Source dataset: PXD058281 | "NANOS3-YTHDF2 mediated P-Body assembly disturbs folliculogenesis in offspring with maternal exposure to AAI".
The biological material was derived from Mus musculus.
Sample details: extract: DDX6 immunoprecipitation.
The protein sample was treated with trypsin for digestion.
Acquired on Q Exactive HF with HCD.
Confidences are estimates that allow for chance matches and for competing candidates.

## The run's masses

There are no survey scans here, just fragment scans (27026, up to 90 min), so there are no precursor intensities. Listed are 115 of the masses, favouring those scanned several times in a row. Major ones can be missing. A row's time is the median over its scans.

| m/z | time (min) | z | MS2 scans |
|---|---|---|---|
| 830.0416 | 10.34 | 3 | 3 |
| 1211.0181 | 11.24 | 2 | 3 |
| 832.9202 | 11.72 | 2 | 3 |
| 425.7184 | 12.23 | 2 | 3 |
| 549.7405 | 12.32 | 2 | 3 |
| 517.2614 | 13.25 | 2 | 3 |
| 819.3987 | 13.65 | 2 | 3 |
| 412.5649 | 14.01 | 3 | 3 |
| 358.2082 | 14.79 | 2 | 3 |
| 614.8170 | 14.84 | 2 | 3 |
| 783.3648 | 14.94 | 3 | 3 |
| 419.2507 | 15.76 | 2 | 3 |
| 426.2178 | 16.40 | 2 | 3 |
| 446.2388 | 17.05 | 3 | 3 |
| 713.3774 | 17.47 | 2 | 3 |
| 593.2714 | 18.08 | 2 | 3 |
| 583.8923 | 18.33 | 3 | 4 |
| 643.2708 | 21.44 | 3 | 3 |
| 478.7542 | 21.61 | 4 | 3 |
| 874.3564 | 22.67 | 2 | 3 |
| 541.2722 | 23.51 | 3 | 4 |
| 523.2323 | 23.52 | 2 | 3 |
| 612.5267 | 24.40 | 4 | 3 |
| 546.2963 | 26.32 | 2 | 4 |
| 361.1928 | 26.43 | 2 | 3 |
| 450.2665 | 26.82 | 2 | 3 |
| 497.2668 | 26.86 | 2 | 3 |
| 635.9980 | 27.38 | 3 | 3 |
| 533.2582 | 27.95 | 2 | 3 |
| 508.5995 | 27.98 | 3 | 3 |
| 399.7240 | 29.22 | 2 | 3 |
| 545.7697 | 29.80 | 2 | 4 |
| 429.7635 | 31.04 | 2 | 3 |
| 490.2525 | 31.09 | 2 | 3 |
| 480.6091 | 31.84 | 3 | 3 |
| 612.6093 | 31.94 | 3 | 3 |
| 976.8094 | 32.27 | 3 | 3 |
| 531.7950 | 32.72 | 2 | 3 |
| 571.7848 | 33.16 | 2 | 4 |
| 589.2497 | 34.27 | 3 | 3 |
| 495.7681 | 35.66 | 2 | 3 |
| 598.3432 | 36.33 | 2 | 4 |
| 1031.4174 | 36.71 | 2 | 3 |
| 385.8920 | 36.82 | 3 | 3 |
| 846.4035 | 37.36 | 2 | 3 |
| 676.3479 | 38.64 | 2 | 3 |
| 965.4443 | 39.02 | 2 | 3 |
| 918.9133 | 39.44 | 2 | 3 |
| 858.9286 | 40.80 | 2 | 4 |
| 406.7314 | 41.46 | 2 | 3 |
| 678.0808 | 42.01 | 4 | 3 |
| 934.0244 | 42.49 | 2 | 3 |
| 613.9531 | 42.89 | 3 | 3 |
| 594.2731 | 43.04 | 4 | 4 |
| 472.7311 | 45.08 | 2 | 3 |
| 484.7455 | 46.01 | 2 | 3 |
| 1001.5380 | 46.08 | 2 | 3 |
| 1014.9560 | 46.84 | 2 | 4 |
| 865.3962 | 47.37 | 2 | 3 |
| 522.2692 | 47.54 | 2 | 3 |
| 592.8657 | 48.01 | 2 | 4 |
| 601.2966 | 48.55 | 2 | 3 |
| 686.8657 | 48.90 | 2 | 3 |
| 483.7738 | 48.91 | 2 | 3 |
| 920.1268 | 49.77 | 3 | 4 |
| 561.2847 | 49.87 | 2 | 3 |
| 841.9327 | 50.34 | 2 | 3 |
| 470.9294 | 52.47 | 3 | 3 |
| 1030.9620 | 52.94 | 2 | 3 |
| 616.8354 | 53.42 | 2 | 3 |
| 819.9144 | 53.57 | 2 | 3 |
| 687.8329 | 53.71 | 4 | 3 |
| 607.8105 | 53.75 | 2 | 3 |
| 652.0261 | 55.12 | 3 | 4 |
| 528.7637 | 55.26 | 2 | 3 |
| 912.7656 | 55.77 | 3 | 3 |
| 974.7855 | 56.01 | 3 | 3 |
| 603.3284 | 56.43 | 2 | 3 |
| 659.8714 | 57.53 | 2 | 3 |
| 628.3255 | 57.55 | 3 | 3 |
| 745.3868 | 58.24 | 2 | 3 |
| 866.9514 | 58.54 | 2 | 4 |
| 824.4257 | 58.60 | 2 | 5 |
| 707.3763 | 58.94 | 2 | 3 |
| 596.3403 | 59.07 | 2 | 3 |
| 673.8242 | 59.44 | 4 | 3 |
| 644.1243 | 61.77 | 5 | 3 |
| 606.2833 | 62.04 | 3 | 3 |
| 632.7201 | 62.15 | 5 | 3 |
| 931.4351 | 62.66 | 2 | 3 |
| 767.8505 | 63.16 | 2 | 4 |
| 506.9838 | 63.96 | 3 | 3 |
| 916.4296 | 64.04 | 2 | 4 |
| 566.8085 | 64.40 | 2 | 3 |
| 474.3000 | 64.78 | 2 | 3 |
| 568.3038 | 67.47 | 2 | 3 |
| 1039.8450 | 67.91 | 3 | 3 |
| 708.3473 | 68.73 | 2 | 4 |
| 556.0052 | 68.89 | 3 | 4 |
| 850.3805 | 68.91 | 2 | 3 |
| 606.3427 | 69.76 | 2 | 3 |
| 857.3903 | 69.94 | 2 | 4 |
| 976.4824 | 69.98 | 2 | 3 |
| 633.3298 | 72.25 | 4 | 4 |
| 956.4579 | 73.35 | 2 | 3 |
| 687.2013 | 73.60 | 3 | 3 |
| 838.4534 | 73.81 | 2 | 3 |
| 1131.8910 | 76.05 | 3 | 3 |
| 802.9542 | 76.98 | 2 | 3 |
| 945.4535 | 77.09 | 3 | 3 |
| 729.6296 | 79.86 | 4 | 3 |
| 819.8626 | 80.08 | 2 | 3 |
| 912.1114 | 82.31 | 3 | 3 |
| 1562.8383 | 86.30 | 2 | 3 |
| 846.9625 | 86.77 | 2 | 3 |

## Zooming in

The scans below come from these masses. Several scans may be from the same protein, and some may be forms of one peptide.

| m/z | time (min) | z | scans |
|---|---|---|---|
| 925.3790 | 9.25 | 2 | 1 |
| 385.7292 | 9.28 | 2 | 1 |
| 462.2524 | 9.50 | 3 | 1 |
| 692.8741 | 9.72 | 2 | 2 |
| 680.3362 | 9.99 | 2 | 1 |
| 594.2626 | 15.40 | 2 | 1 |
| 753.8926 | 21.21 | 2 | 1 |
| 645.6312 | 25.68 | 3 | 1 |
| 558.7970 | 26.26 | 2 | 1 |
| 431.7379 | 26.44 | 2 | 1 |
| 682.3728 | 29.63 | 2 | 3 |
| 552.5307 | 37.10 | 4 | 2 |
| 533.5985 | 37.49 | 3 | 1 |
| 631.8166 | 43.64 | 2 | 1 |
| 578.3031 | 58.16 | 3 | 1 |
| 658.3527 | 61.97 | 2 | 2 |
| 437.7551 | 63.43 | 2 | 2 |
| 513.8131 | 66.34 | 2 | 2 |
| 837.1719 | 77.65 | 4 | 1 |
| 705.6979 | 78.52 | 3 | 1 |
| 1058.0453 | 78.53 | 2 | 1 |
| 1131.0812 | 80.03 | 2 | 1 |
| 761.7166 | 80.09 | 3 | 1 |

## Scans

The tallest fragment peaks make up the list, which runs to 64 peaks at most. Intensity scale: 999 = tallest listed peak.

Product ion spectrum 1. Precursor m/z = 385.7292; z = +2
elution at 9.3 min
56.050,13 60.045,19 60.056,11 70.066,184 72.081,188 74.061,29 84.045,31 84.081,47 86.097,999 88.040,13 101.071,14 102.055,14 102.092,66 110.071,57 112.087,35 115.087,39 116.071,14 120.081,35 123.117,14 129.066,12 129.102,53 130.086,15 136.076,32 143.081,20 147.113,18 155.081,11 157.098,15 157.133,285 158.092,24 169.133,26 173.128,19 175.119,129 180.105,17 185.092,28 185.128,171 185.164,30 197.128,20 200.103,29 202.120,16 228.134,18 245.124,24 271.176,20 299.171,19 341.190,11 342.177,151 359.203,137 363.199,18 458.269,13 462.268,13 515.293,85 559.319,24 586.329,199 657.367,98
Peak identities:
ion	m/z
y1	175.119
y3	359.203
y4	458.269
y5	586.329
y6	657.367
b2	185.128
y1-NH3	158.092
y3-H2O	341.190
y3-NH3	342.177
a2	157.133
int SP-CO	157.098
int SP	185.092
int AQ	200.103
int QV	228.134
int AQV	299.171
immonium S	60.045
immonium P	70.066
immonium V	72.081
immonium Q-NH3	84.045
immonium L/I	86.097
immonium Q	101.071
immonium R-NH3	112.087
Top candidate: LAQVSPR
Estimated confidence: 95%
Source protein: Pre-mRNA-splicing factor CWC22 homolog (Cwc22rt5, A2AK42)

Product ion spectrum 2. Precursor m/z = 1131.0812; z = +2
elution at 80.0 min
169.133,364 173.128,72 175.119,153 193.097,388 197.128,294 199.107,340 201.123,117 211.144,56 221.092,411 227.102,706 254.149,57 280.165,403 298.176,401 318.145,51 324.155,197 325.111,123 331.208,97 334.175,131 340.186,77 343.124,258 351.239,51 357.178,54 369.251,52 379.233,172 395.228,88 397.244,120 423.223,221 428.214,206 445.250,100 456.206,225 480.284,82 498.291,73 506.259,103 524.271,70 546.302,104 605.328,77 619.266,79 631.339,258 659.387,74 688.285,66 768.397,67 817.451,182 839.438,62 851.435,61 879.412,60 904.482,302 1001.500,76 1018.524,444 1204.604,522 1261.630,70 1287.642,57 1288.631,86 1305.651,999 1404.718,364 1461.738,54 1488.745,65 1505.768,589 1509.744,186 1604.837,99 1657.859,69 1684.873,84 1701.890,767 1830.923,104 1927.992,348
Peak identities:
ion	m/z
y1	175.119
y3	331.208
y4	445.250
y5	546.302
y6	659.387
y8	817.451
y9	904.482
y10	1018.524
y11	1204.604
y12	1305.651
y13	1404.718
y14	1505.768
y15	1604.837
y16	1701.890
y17	1830.923
y18	1927.992
b2	221.092
b3	334.175
y10-NH3	1001.500
y12-H2O	1287.642
y12-NH3	1288.631
y14-NH3	1488.745
y16-NH3	1684.873
a2	193.097
int PV-CO	169.133
int VT-CO	173.128
int PV	197.128
int PE-CO	199.107
int VT	201.123
int LP	211.144
int PE	227.102
int PVT-H2O	280.165
int PVT	298.176
int PEP	324.155
int LPE	340.186
int PVTV	397.244
int PEPV	423.223
int PVTVT	498.291
int PEPVT	524.271
Top candidate: GYLPEPVTVTWNSGTLTNGVR
Estimated confidence: 99%

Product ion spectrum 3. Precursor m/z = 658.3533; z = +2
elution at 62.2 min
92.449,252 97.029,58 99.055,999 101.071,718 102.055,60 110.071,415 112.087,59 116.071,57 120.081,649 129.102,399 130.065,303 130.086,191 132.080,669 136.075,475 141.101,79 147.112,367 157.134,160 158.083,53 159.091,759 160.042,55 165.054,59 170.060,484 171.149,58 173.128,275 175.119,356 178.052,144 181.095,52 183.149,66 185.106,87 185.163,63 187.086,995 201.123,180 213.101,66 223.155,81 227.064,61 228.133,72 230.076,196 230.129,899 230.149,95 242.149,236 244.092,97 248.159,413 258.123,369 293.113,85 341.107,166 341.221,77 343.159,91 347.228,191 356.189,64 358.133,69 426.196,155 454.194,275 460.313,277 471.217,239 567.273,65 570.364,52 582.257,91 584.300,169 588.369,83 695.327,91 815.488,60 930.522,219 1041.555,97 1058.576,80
Peak identities:
ion	m/z
y1	147.112
y2	248.159
y3	347.228
y4	460.313
y5	588.369
y7	815.488
y8	930.522
y9	1058.576
b2	258.123
y1-H2O	129.102
y1-NH3	130.086
y2-H2O	230.149
y5-H2O	570.364
y9-NH3	1041.555
a2	230.129
int DNL	343.159
int NLQ	356.189
int QDN	358.133
int QDNL	471.217
immonium Q	101.071
immonium W	159.091
Top candidate: AWQDNLQLVTK
Estimated confidence: 98%
Source protein: Eukaryotic translation initiation factor 4E type 1B (Eif4e1b, Q3UTA9)

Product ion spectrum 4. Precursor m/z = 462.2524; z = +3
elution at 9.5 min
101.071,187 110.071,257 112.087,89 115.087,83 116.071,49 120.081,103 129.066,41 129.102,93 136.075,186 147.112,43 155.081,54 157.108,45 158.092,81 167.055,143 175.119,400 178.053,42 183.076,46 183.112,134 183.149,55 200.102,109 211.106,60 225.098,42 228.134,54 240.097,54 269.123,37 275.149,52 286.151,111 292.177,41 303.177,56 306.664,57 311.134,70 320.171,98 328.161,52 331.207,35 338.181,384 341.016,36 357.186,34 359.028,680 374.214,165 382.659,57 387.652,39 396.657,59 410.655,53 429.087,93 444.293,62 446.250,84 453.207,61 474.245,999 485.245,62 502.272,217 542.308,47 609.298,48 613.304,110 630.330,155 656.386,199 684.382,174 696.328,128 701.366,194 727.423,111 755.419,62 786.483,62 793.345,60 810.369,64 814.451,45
Peak identities:
ion	m/z
y1	175.119
y2	303.177
y3	374.214
y4	502.272
y5	630.330
y6	701.366
y7	814.451
b2	320.171
b4	474.245
b5^2	286.151
b6	684.382
b7	755.419
y1-H2O	157.108
y1-NH3	158.092
y3-NH3	357.186
y4-NH3	485.245
y5-NH3	613.304
a2	292.177
a4	446.250
a6	656.386
a7	727.423
int PG	155.081
int AQ	200.102
int AQQ	328.161
immonium Q	101.071
immonium R-NH3	112.087
immonium Y	136.075
Top candidate: RYPGPLAQQAQR
Estimated confidence: 99%
Source protein: ELAV-like protein 2 (Elavl2, Q60899)
Probably mixed in: LNSGVDYR/2 at m/z 462.23, with b2 228.134, y2 338.181, y3 453.207, y5 609.298, y6 696.328, y7 810.369

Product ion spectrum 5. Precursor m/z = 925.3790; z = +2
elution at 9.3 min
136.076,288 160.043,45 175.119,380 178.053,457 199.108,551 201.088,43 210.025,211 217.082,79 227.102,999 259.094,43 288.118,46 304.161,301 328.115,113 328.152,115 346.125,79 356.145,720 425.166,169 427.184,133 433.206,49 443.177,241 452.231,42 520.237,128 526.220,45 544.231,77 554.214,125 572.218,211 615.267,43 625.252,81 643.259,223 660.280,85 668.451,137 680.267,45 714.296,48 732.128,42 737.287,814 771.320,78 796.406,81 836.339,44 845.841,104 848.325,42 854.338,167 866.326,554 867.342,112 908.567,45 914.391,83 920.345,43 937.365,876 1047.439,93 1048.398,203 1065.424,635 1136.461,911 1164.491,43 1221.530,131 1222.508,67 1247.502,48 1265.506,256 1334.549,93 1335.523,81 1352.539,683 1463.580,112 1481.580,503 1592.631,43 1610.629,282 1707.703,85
Peak identities:
ion	m/z
y1	175.119
y2	304.161
y3	433.206
y4	520.237
y5	680.267
y6	737.287
y7	866.326
y8	937.365
y9	1065.424
y10	1136.461
y11	1265.506
y12	1352.539
y13	1481.580
y14	1610.629
y15^2	854.338
b7	714.296
y7-H2O	848.325
y8-NH3	920.345
y9-NH3	1048.398
y11-H2O	1247.502
y12-NH3	1335.523
y13-H2O	1463.580
y14-H2O	1592.631
int PE-CO	199.108
int EA	201.088
int ES	217.082
int PE	227.102
int EE	259.094
int SEA	288.118
int EES-H2O	328.115
int EES	346.125
int PEE	356.145
int APEE	427.184
int PEES	443.177
int PEESE	572.218
int PEESEA	643.259
Top candidate: AAPEESEAQAEGC(cam)SEER
Estimated confidence: 99%
Source protein: H/ACA ribonucleoprotein complex subunit 2 (Nhp2, Q9CRB2)

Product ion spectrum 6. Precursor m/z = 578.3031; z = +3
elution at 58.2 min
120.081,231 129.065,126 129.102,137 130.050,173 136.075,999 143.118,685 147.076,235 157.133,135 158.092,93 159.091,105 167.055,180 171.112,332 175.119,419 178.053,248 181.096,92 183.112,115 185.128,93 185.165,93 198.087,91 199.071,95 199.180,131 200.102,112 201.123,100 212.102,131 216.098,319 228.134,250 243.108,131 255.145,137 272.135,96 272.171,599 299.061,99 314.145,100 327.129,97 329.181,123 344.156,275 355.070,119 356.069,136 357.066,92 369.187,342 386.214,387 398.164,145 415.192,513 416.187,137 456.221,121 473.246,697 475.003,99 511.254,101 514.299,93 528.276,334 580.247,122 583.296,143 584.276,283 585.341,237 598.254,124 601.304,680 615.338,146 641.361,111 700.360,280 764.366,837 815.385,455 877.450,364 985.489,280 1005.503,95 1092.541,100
Peak identities:
ion	m/z
y1	175.119
y3	386.214
y4	473.246
y5	601.304
y6	764.366
y7	877.450
y8	1005.503
y9	1092.541
b2	216.098
b3	344.156
b4	415.192
b5	528.276
b6	641.361
y1-NH3	158.092
y2-NH3	272.135
y3-NH3	369.187
y4-NH3	456.221
y5-H2O	583.296
y5-NH3	584.276
b2-H2O	198.087
b2-NH3	199.071
b3-NH3	327.129
b4-NH3	398.164
b5-NH3	511.254
int AI-CO	157.133
int LS-H2O	183.112
int AI	185.128
int QA	200.102
int LS	201.123
int PN	212.102
int NQ	243.108
int NQA	314.145
int LSQ	329.181
immonium Y	136.075
Top candidate: TNQAILSQLYQSPNR
Estimated confidence: 99%
Source protein: ELAV-like protein 2 (Elavl2, Q60899)

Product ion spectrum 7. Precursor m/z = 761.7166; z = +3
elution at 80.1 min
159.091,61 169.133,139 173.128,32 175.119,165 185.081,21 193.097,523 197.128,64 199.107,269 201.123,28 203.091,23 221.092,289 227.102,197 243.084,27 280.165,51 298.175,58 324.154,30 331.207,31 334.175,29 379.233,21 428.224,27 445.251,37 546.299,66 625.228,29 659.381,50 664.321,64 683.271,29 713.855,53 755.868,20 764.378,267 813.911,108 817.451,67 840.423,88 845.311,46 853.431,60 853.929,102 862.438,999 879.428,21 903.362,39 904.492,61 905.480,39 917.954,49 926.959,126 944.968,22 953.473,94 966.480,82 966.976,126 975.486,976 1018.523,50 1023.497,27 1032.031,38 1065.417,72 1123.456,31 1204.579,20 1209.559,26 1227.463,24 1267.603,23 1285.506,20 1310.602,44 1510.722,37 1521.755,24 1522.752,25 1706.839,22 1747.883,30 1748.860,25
Peak identities: -
Top candidate: no peptide assigned

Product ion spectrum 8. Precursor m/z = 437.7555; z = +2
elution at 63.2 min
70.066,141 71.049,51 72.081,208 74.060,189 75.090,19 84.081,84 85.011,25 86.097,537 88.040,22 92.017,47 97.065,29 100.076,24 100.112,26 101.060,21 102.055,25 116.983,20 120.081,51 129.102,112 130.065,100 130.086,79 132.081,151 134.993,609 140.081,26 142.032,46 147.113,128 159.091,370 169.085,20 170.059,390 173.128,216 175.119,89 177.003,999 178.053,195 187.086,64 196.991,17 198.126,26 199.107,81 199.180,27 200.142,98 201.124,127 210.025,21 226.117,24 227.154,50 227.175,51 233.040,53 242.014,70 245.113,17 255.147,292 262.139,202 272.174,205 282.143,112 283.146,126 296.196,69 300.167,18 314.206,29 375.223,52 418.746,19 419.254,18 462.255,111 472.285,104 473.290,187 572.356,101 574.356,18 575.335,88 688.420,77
Peak identities:
ion	m/z
y1	147.113
y2	262.139
y3	375.223
y4	462.255
y5	575.335
y6	688.420
b2	300.167
y1-H2O	129.102
y1-NH3	130.086
y2-NH3	245.113
a2	272.174
int LLS-H2O	296.196
int LLS	314.206
immonium K-NH3	84.081
immonium L/I	86.097
immonium D	88.040
immonium W	159.091
Top candidate: WLLSIDK
Estimated confidence: 99%
Source protein: Eukaryotic translation initiation factor 4E type 1B (Eif4e1b, Q3UTA9)

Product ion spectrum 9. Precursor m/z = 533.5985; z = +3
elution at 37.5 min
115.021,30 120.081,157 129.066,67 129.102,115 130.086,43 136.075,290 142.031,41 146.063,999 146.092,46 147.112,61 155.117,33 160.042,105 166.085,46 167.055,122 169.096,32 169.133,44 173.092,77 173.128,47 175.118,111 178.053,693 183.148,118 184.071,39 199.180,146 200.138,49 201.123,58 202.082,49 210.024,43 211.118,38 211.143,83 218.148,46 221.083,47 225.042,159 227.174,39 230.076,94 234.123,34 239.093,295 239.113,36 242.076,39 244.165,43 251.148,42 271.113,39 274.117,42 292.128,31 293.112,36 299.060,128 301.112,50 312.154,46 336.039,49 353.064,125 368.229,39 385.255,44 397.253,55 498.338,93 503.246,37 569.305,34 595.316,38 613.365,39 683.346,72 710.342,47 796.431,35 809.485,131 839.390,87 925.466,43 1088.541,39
Peak identities:
ion	m/z
y1	147.112
y3	397.253
y5	569.305
y6	683.346
y7	796.431
y8	925.466
y9	1088.541
b2	230.076
b3	301.112
y1-H2O	129.102
y1-NH3	130.086
a2	202.082
immonium Y	136.075
Top candidate: NDAPLYEINGDHLK
Estimated confidence: 90%
Source protein: Glypican-4 (Gpc4, P51655)
Probably mixed in: QQPVDIPLR/2 at m/z 533.31, with y1 175.118, y3 385.255, y4 498.338, y5 613.365, y7 809.485

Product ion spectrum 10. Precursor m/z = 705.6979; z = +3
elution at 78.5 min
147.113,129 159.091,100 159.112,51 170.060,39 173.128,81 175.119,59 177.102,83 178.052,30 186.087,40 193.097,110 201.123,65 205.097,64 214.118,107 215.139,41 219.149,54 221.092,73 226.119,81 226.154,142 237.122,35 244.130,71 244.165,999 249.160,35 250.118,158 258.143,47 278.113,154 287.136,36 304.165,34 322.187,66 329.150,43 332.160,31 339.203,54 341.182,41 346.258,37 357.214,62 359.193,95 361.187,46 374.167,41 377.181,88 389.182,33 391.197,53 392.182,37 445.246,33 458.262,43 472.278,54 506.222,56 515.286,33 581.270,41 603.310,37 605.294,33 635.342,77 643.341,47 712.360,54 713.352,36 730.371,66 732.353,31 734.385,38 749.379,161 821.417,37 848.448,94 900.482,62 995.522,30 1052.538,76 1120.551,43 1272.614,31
Peak identities:
ion	m/z
y1	147.113
y2	244.165
y3	359.193
y4	472.278
y5	635.342
y6	749.379
y7	848.448
y8	995.522
y9	1052.538
y11	1272.614
b2	244.130
b3	357.214
b4	458.262
b5	515.286
b5^2	258.143
b6	643.341
b7	730.371
b9	900.482
b11	1120.551
y2-H2O	226.154
y3-H2O	341.182
y6-NH3	732.353
b2-H2O	226.119
b3-H2O	339.203
b7-H2O	712.360
b7-NH3	713.352
int SL-CO	173.128
int GF-CO	177.102
int GQ	186.087
int GY-CO	193.097
int SL	201.123
int GF	205.097
int VN	214.118
int IT	215.139
int GY	221.092
int NY-CO	250.118
int NY	278.113
int TGQ	287.136
int GFV	304.165
int FVN	361.187
int TGQS	374.167
int VNY	377.181
int NYI	391.197
int YID	392.182
int NYID	506.222
Top candidate: DKITGQSLGYGFVNYIDPK
Estimated confidence: 99%
Source protein: ELAV-like protein 2 (Elavl2, Q60899) (or a close relative)

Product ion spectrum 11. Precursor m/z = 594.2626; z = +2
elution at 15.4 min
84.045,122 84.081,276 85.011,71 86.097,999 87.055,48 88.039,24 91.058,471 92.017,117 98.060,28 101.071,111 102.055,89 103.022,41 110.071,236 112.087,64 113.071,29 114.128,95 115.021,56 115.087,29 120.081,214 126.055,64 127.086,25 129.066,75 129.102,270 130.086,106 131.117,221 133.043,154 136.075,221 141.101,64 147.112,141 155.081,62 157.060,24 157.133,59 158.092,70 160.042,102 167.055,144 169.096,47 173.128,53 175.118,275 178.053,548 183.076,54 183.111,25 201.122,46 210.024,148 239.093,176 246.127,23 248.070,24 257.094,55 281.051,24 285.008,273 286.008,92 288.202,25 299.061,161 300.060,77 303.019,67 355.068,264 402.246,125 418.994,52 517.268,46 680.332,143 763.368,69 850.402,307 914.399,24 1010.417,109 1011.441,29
Peak identities:
ion	m/z
y1	175.118
y2	288.202
y3	402.246
y4	517.268
y5	680.332
y7	914.399
y1-NH3	158.092
y6-CH4SO	763.368
y7-CH4SO	850.402
a2	246.127
immonium L/I	86.097
immonium N	87.055
immonium D	88.039
immonium R-NH3	112.087
immonium C(cam)	133.043
immonium Y	136.075
Top candidate: IC(cam)SM(ox)YDNLR
Estimated confidence: 99%
Source protein: Protein PAT1 homolog 1 (Patl1, Q3TC46)

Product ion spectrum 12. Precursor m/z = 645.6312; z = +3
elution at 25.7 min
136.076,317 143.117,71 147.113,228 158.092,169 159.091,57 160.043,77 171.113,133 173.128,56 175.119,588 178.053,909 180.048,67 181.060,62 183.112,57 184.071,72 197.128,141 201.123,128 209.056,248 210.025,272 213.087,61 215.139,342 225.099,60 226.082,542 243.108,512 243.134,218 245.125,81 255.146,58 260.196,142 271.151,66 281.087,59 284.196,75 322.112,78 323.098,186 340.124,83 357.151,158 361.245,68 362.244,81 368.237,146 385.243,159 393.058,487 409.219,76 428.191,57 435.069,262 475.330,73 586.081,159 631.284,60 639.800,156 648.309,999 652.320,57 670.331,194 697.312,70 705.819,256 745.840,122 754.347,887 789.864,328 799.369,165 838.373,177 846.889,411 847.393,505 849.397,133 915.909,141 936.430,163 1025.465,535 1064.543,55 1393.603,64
Peak identities:
ion	m/z
y1	175.119
y3	409.219
y5	670.331
y6	799.369
y8	1025.465
y10^2	648.309
y11^2	705.819
y12^2	754.347
y13^2	789.864
y14^2	846.889
b2	243.108
b3	357.151
b4	428.191
y1-NH3	158.092
y2-NH3	245.125
y5-H2O	652.320
y10-NH3^2	639.800
y11-NH3	1393.603
y11-NH3^2	697.312
y12-NH3^2	745.840
y14-NH3^2	838.373
b2-H2O	225.099
b2-NH3	226.082
b3-NH3	340.124
int PD	213.087
int NR	271.151
y14^2 iso1	847.393
Top candidate: NQNAPDNRPEENFFSR
Estimated confidence: 99%
Source protein: Regulator of nonsense transcripts 2 (Upf2, A2AT37)

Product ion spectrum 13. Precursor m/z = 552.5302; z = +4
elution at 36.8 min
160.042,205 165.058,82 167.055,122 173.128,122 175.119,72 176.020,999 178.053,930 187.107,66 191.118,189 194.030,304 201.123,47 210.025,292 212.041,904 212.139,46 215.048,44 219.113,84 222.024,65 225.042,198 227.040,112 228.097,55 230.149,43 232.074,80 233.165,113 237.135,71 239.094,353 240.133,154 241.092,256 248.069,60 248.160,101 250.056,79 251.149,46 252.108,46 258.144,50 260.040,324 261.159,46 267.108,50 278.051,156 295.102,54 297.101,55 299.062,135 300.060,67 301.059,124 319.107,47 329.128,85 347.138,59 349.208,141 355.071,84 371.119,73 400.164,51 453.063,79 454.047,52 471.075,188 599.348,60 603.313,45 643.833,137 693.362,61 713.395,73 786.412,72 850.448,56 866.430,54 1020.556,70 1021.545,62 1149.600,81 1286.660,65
Peak identities:
ion	m/z
y2	248.160
y3	349.208
y5	599.348
y6	713.395
y7	850.448
y9	1020.556
y10	1149.600
y11	1286.660
y11^2	643.833
y12^2	693.362
y14^2	786.412
y15^2	866.430
b3	258.144
b3-H2O	240.133
a3	230.149
Top candidate: GSLFAC(cam)SVVHEGLHNHLTTK
Estimated confidence: 90%
Source protein: Ig-like domain-containing protein (Q9D8L4)

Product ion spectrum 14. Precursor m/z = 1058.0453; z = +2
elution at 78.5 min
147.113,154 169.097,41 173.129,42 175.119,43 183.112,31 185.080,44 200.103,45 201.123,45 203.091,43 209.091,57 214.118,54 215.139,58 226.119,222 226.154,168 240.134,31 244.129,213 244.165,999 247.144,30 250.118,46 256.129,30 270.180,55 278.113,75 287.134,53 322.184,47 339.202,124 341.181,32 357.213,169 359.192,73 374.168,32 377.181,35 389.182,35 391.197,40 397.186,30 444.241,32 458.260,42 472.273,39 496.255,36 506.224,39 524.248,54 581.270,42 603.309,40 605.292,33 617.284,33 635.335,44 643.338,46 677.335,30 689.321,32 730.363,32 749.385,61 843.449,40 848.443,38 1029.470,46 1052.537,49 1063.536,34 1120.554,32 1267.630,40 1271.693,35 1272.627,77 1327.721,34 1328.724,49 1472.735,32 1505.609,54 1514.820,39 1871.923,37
Same neutral mass as scan 10, in a different charge state and at about the same time. The peaks in common include scan 10's y2, y3, y4, y5, y6, y7, y9 and y11.
Peak identities:
ion	m/z
y1	147.113
y2	244.165
y3	359.192
y4	472.273
y5	635.335
y6	749.385
y7	848.443
y9	1052.537
y11	1272.627
y13	1472.735
b2	244.129
b3	357.213
b4	458.260
b6	643.338
b7	730.363
b8	843.449
b10	1063.536
b11	1120.554
b12	1267.630
b17	1871.923
y2-H2O	226.154
y3-H2O	341.181
b2-H2O	226.119
b3-H2O	339.202
int SL-CO	173.129
int SL-H2O	183.112
int SL	201.123
int VN	214.118
int IT	215.139
int FV	247.144
int NY-CO	250.118
int NY	278.113
int TGQ	287.134
int TGQS	374.168
int VNY	377.181
int NYI	391.197
int NYID	506.224
int FVNY	524.248
Top candidate: DKITGQSLGYGFVNYIDPK
Estimated confidence: 99%
Source protein: ELAV-like protein 2 (Elavl2, Q60899) (or a close relative)

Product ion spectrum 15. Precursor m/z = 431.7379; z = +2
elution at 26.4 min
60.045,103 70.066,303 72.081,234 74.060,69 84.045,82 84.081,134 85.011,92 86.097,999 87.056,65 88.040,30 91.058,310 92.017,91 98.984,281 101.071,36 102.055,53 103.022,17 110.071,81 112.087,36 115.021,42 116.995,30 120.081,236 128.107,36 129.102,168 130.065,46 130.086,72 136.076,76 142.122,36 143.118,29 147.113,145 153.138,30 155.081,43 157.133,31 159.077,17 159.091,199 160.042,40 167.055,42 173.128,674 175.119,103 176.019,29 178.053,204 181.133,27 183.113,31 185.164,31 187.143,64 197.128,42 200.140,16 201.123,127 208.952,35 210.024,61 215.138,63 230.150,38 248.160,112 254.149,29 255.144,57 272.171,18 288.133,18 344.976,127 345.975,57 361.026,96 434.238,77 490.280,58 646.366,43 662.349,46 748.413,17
Peak identities:
ion	m/z
y1	147.113
y2	248.160
y3	434.238
y5	662.349
b2	201.123
y1-H2O	129.102
y1-NH3	130.086
y2-H2O	230.150
b2-H2O	183.113
a1	60.045
a2	173.128
int WT	288.133
immonium V	72.081
immonium T	74.060
immonium E-H2O	84.045
immonium K-NH3	84.081
immonium L/I	86.097
immonium E	102.055
immonium W	159.091
Top candidate: SLEVWTK
Estimated confidence: 95%
Source protein: Regulator of nonsense transcripts 2 (Upf2, A2AT37)

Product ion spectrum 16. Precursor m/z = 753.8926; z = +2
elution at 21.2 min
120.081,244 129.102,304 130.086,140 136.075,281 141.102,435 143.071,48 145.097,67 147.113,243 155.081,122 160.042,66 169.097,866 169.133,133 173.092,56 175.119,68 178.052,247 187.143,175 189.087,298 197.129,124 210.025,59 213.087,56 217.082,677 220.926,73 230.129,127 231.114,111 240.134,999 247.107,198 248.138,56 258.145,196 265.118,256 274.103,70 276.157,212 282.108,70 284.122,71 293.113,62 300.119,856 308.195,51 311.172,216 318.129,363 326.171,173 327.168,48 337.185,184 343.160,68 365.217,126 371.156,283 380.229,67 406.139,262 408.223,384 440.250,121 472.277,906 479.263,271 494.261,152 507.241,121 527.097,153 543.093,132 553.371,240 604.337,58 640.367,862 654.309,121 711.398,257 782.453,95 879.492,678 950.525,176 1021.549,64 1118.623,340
Peak identities:
ion	m/z
y1	147.113
y2	276.157
y4	472.277
y6	640.367
y7	711.398
y9	879.492
y9^2	440.250
y10	950.525
y12	1118.623
b2	217.082
b3	318.129
y1-H2O	129.102
y1-NH3	130.086
y2-H2O	258.145
b3-H2O	300.119
b4-H2O	371.156
a2	189.087
int AP-CO	141.102
int TA-CO	145.097
int TA-H2O	155.081
int AP	169.097
int PV-CO	169.133
int TA	173.092
int PV	197.129
int APA	240.134
int APAA	311.172
int PVE	326.171
int PAAP	337.185
int PAPV	365.217
int PAAPA	408.223
int PAAPAA	479.263
int PAPVE	494.261
Top candidate: SETAPAAPAAPAPVEK
Estimated confidence: 99%
Source protein: Histone H1.3 (H1-3, P43277)

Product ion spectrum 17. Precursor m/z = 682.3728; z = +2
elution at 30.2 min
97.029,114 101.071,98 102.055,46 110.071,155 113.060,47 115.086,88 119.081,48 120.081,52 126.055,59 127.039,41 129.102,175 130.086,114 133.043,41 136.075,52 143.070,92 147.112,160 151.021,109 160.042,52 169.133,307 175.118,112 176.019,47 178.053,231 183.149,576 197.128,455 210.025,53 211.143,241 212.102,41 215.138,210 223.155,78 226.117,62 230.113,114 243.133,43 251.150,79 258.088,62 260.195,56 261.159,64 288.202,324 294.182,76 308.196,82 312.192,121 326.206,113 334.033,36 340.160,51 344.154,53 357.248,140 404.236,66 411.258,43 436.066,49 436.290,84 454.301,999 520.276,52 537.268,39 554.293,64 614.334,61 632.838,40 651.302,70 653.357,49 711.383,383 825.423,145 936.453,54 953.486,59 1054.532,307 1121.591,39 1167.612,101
Peak identities:
ion	m/z
y1	147.112
y2	260.195
y3	357.248
y4	454.301
y5	614.334
y6	711.383
y7	825.423
y8	953.486
y9	1054.532
y10	1167.612
y11^2	632.838
b2	197.128
b4	411.258
b6	653.357
y1-H2O	129.102
y1-NH3	130.086
y4-H2O	436.290
y8-NH3	936.453
a2	169.133
int PI-CO	183.149
int PI	211.143
int NP	212.102
int IT	215.138
int TQ	230.113
int PC(cam)	258.088
int PIT-H2O	294.182
int PPL	308.196
int PIT	312.192
int QNP	340.160
int TQN	344.154
int PITQN	554.293
immonium Q	101.071
immonium C(cam)	133.043
Top candidate: VPITQNPC(cam)PPLK
Estimated confidence: 99%
Source protein: Ig-like domain-containing protein (Q9D8L4)

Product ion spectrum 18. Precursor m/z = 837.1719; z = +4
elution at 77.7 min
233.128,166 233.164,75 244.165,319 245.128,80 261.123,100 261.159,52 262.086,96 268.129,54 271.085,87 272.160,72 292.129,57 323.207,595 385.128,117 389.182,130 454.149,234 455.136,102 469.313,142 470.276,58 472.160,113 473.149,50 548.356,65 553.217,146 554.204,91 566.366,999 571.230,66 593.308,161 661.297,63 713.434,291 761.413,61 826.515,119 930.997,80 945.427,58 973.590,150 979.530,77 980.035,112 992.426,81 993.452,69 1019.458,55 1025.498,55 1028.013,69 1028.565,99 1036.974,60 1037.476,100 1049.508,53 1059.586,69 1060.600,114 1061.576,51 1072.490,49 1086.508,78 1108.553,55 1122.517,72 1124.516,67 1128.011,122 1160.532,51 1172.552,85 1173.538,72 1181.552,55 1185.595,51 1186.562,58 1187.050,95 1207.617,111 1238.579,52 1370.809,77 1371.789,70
Peak identities: -
Top candidate: no peptide assigned

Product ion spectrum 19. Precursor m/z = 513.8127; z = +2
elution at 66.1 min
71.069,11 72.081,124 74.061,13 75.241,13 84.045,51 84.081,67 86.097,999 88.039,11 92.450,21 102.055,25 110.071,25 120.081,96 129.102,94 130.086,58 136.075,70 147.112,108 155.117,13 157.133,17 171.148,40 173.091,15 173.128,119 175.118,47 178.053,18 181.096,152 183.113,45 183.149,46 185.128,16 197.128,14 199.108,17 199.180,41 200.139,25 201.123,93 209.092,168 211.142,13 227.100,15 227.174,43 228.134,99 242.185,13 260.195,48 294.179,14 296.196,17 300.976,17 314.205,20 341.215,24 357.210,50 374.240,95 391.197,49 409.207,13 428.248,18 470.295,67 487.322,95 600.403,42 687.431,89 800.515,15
Peak identities:
ion	m/z
y1	147.112
y2	260.195
y3	374.240
y4	487.322
y5	600.403
y6	687.431
y7	800.515
b2	227.100
y1-H2O	129.102
y1-NH3	130.086
y2-H2O	242.185
y3-NH3	357.210
y4-NH3	470.295
b2-H2O	209.092
b4-H2O	409.207
a1	102.055
a2	199.108
int LS-CO	173.128
int LS-H2O	183.113
int PL-CO	183.149
int LI-CO	199.180
int IN-CO	200.139
int LS	201.123
int PL	211.142
int LI	227.174
int IN	228.134
int LSL-H2O	296.196
int LSL	314.205
int LIN	341.215
int SLIN	428.248
immonium E-H2O	84.045
immonium K-NH3	84.081
immonium L/I	86.097
Top candidate: EPLSLINLK
Estimated confidence: 99%
Source protein: Serine/threonine-protein phosphatase PGAM5, mitochondrial (Pgam5, Q8BX10)

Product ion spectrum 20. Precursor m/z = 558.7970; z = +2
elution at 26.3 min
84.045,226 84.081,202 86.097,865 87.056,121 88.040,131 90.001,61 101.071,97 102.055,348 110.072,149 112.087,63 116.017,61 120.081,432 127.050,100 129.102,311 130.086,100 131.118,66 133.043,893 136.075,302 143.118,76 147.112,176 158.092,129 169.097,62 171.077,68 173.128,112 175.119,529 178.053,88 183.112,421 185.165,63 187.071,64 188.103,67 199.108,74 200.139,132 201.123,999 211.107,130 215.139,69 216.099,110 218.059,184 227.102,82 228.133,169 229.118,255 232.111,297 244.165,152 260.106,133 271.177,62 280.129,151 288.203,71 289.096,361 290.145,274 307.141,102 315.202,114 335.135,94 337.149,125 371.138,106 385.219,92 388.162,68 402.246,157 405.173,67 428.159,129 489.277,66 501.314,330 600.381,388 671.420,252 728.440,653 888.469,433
Peak identities:
ion	m/z
y1	175.119
y2	288.203
y3	402.246
y4	501.314
y5	600.381
y6	671.420
y7	728.440
y8	888.469
b2	229.118
y1-NH3	158.092
y2-NH3	271.177
y3-NH3	385.219
b2-H2O	211.107
b3-H2O	371.138
b4-H2O	428.159
a1	102.055
a2	201.123
int NI-CO	200.139
int C(cam)G	218.059
int NI	228.133
int VC(cam)-CO	232.111
int VC(cam)	260.106
int C(cam)GA	289.096
int VC(cam)GA	388.162
immonium E-H2O	84.045
immonium L/I	86.097
immonium N	87.056
immonium R-NH3	112.087
immonium C(cam)	133.043
Top candidate: EVC(cam)GAVVNIR
Estimated confidence: 99%
Source protein: Eukaryotic translation initiation factor 4E type 1B (Eif4e1b, Q3UTA9)

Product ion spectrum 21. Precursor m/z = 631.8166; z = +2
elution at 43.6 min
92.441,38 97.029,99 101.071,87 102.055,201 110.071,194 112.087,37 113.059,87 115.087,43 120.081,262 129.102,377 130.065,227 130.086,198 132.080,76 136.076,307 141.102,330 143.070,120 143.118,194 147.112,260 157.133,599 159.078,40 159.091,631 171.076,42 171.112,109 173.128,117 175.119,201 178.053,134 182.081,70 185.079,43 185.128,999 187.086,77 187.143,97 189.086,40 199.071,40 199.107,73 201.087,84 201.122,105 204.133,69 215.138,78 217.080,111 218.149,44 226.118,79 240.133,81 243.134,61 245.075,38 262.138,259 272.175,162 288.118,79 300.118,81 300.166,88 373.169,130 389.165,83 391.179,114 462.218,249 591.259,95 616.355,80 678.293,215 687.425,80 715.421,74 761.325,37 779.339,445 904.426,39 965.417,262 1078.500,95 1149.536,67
Peak identities:
ion	m/z
y1	147.112
y2	262.138
y3	391.179
y4	462.218
y5	591.259
y6	678.293
y7	779.339
y8	965.417
y9	1078.500
y10	1149.536
b2	185.128
y1-H2O	129.102
y1-NH3	130.086
y3-H2O	373.169
y7-H2O	761.325
a2	157.133
int TS-H2O	171.076
int TS	189.086
int SE-H2O	199.071
int EA	201.087
int SE	217.080
int ED	245.075
int SEA	288.118
int TSEA	389.165
immonium E	102.055
immonium W	159.091
Top candidate: IALWTSEAEDK
Estimated confidence: 99%
Source protein: Eukaryotic translation initiation factor 4E type 1B (Eif4e1b, Q3UTA9)

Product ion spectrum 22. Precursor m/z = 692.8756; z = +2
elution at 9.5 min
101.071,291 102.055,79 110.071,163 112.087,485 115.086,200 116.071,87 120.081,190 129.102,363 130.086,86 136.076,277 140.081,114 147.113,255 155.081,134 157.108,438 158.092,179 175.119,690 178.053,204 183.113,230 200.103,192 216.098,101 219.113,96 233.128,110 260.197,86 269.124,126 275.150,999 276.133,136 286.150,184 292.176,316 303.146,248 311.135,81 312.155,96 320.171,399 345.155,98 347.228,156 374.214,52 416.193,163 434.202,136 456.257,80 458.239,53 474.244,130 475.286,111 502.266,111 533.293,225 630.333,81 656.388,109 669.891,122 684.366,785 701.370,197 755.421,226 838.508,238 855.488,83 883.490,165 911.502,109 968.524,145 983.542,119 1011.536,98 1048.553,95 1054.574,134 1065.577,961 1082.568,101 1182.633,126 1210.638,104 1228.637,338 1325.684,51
The same neutral mass as scan 4, in a different charge state and at about the same time. Shared peaks include scan 4's b2, b4, b7, y1, y3, y4, y5 and y6.
Peak identities:
ion	m/z
y1	175.119
y3	374.214
y4	502.266
y5	630.333
y6	701.370
y8	911.502
y8^2	456.257
y9	968.524
y10	1065.577
y10^2	533.293
y11	1228.637
b2	320.171
b4	474.244
b7	755.421
b8	883.490
b9	1011.536
b10	1082.568
b11	1210.638
y1-H2O	157.108
y1-NH3	158.092
y2-NH3	286.150
y10-NH3	1048.553
b2-NH3	303.146
a2	292.176
a9	983.542
a10	1054.574
a11	1182.633
parent-NH3^2	684.366
int PG	155.081
int AQ	200.103
immonium Q	101.071
immonium R-NH3	112.087
immonium Y	136.076
Top candidate: RYPGPLAQQAQR
Estimated confidence: 99%
Source protein: ELAV-like protein 2 (Elavl2, Q60899)

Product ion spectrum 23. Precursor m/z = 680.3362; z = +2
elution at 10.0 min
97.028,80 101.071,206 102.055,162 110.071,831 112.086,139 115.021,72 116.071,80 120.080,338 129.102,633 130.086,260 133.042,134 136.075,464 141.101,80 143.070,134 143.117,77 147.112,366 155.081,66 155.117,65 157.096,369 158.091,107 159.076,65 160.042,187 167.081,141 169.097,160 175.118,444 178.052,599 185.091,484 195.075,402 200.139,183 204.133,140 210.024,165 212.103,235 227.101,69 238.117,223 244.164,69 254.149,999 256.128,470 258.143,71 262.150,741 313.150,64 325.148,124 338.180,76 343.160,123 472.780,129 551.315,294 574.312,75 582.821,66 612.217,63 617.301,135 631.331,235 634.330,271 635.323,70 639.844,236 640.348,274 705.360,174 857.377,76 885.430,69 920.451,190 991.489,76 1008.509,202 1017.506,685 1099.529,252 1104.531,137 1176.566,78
Peak identities:
ion	m/z
y1	175.118
y5	634.330
y6	705.360
y8	920.451
y9	1017.506
y10	1104.531
b2	185.091
b3	256.128
b4	343.160
y1-NH3	158.091
y5-NH3	617.301
b2-H2O	167.081
b3-H2O	238.117
b4-H2O	325.148
a2	157.096
int PSQ	313.150
immonium Q	101.071
immonium R-NH3	112.086
immonium Y	136.075
Top candidate: SPASPSQAPYAQR
Estimated confidence: 99%
Source protein: Cytoplasmic polyadenylation element-binding protein 3 (Cpeb3, Q7TN99)

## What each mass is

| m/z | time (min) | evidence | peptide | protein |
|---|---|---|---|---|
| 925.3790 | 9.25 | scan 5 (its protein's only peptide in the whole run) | AAPEESEAQAEGC(cam)SEER | Nhp2 (rests on one peptide) |
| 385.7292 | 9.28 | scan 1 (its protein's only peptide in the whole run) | LAQVSPR | Cwc22rt5 (rests on one peptide) |
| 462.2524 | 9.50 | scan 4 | RYPGPLAQQAQR | Elavl2 |
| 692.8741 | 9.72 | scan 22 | RYPGPLAQQAQR | Elavl2 |
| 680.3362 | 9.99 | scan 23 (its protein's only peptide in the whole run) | SPASPSQAPYAQR | Cpeb3 (rests on one peptide) |
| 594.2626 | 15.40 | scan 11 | IC(cam)SM(ox)YDNLR | Patl1 |
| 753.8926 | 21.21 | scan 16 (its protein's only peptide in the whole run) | SETAPAAPAAPAPVEK | H1-3 (rests on one peptide) |
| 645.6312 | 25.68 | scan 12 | NQNAPDNRPEENFFSR | Upf2 |
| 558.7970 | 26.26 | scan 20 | EVC(cam)GAVVNIR | Eif4e1b |
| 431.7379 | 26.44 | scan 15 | SLEVWTK | Upf2 |
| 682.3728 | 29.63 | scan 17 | VPITQNPC(cam)PPLK | Ig-like domain-containing protein (Q9D8L4) |
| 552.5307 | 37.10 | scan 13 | GSLFAC(cam)SVVHEGLHNHLTTK | Ig-like domain-containing protein (Q9D8L4) |
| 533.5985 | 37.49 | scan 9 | NDAPLYEINGDHLK | Gpc4 |
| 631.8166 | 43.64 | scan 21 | IALWTSEAEDK | Eif4e1b |
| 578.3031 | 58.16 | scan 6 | TNQAILSQLYQSPNR | Elavl2 |
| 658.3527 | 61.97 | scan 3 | AWQDNLQLVTK | Eif4e1b |
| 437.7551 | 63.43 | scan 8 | WLLSIDK | Eif4e1b |
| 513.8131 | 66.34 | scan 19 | EPLSLINLK | Pgam5 |
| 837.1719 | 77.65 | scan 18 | unlabelled | - |
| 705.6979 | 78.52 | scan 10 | DKITGQSLGYGFVNYIDPK | Elavl2 (or a close relative) |
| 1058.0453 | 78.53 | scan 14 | DKITGQSLGYGFVNYIDPK | Elavl2 (or a close relative) |
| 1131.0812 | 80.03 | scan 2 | GYLPEPVTVTWNSGTLTNGVR | - |
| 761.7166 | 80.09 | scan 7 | unlabelled | - |

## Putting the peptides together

- Scans 3, 8, 20 and 21: 4 peptides of Eukaryotic translation initiation factor 4E type 1B (Eif4e1b, Q3UTA9). These scans cover residues 83-93, 141-147, 176-185 and 191-201 of its 244 residues.
- Scans 4, 6, 10, 14 and 22: 3 peptides of ELAV-like protein 2 (Elavl2, Q60899). These scans cover residues 73-91 and 210-236 of its 360 residues. 1 of the peptides could also come from a close relative.
- Scans 12 and 15: 2 peptides of Regulator of nonsense transcripts 2 (Upf2, A2AT37). These scans cover residues 147-162 and 956-962 of its 1269 residues.
- Scans 13 and 17: 2 peptides of Ig-like domain-containing protein (Q9D8L4). These scans cover residues 239-250 and 446-465 of its 473 residues.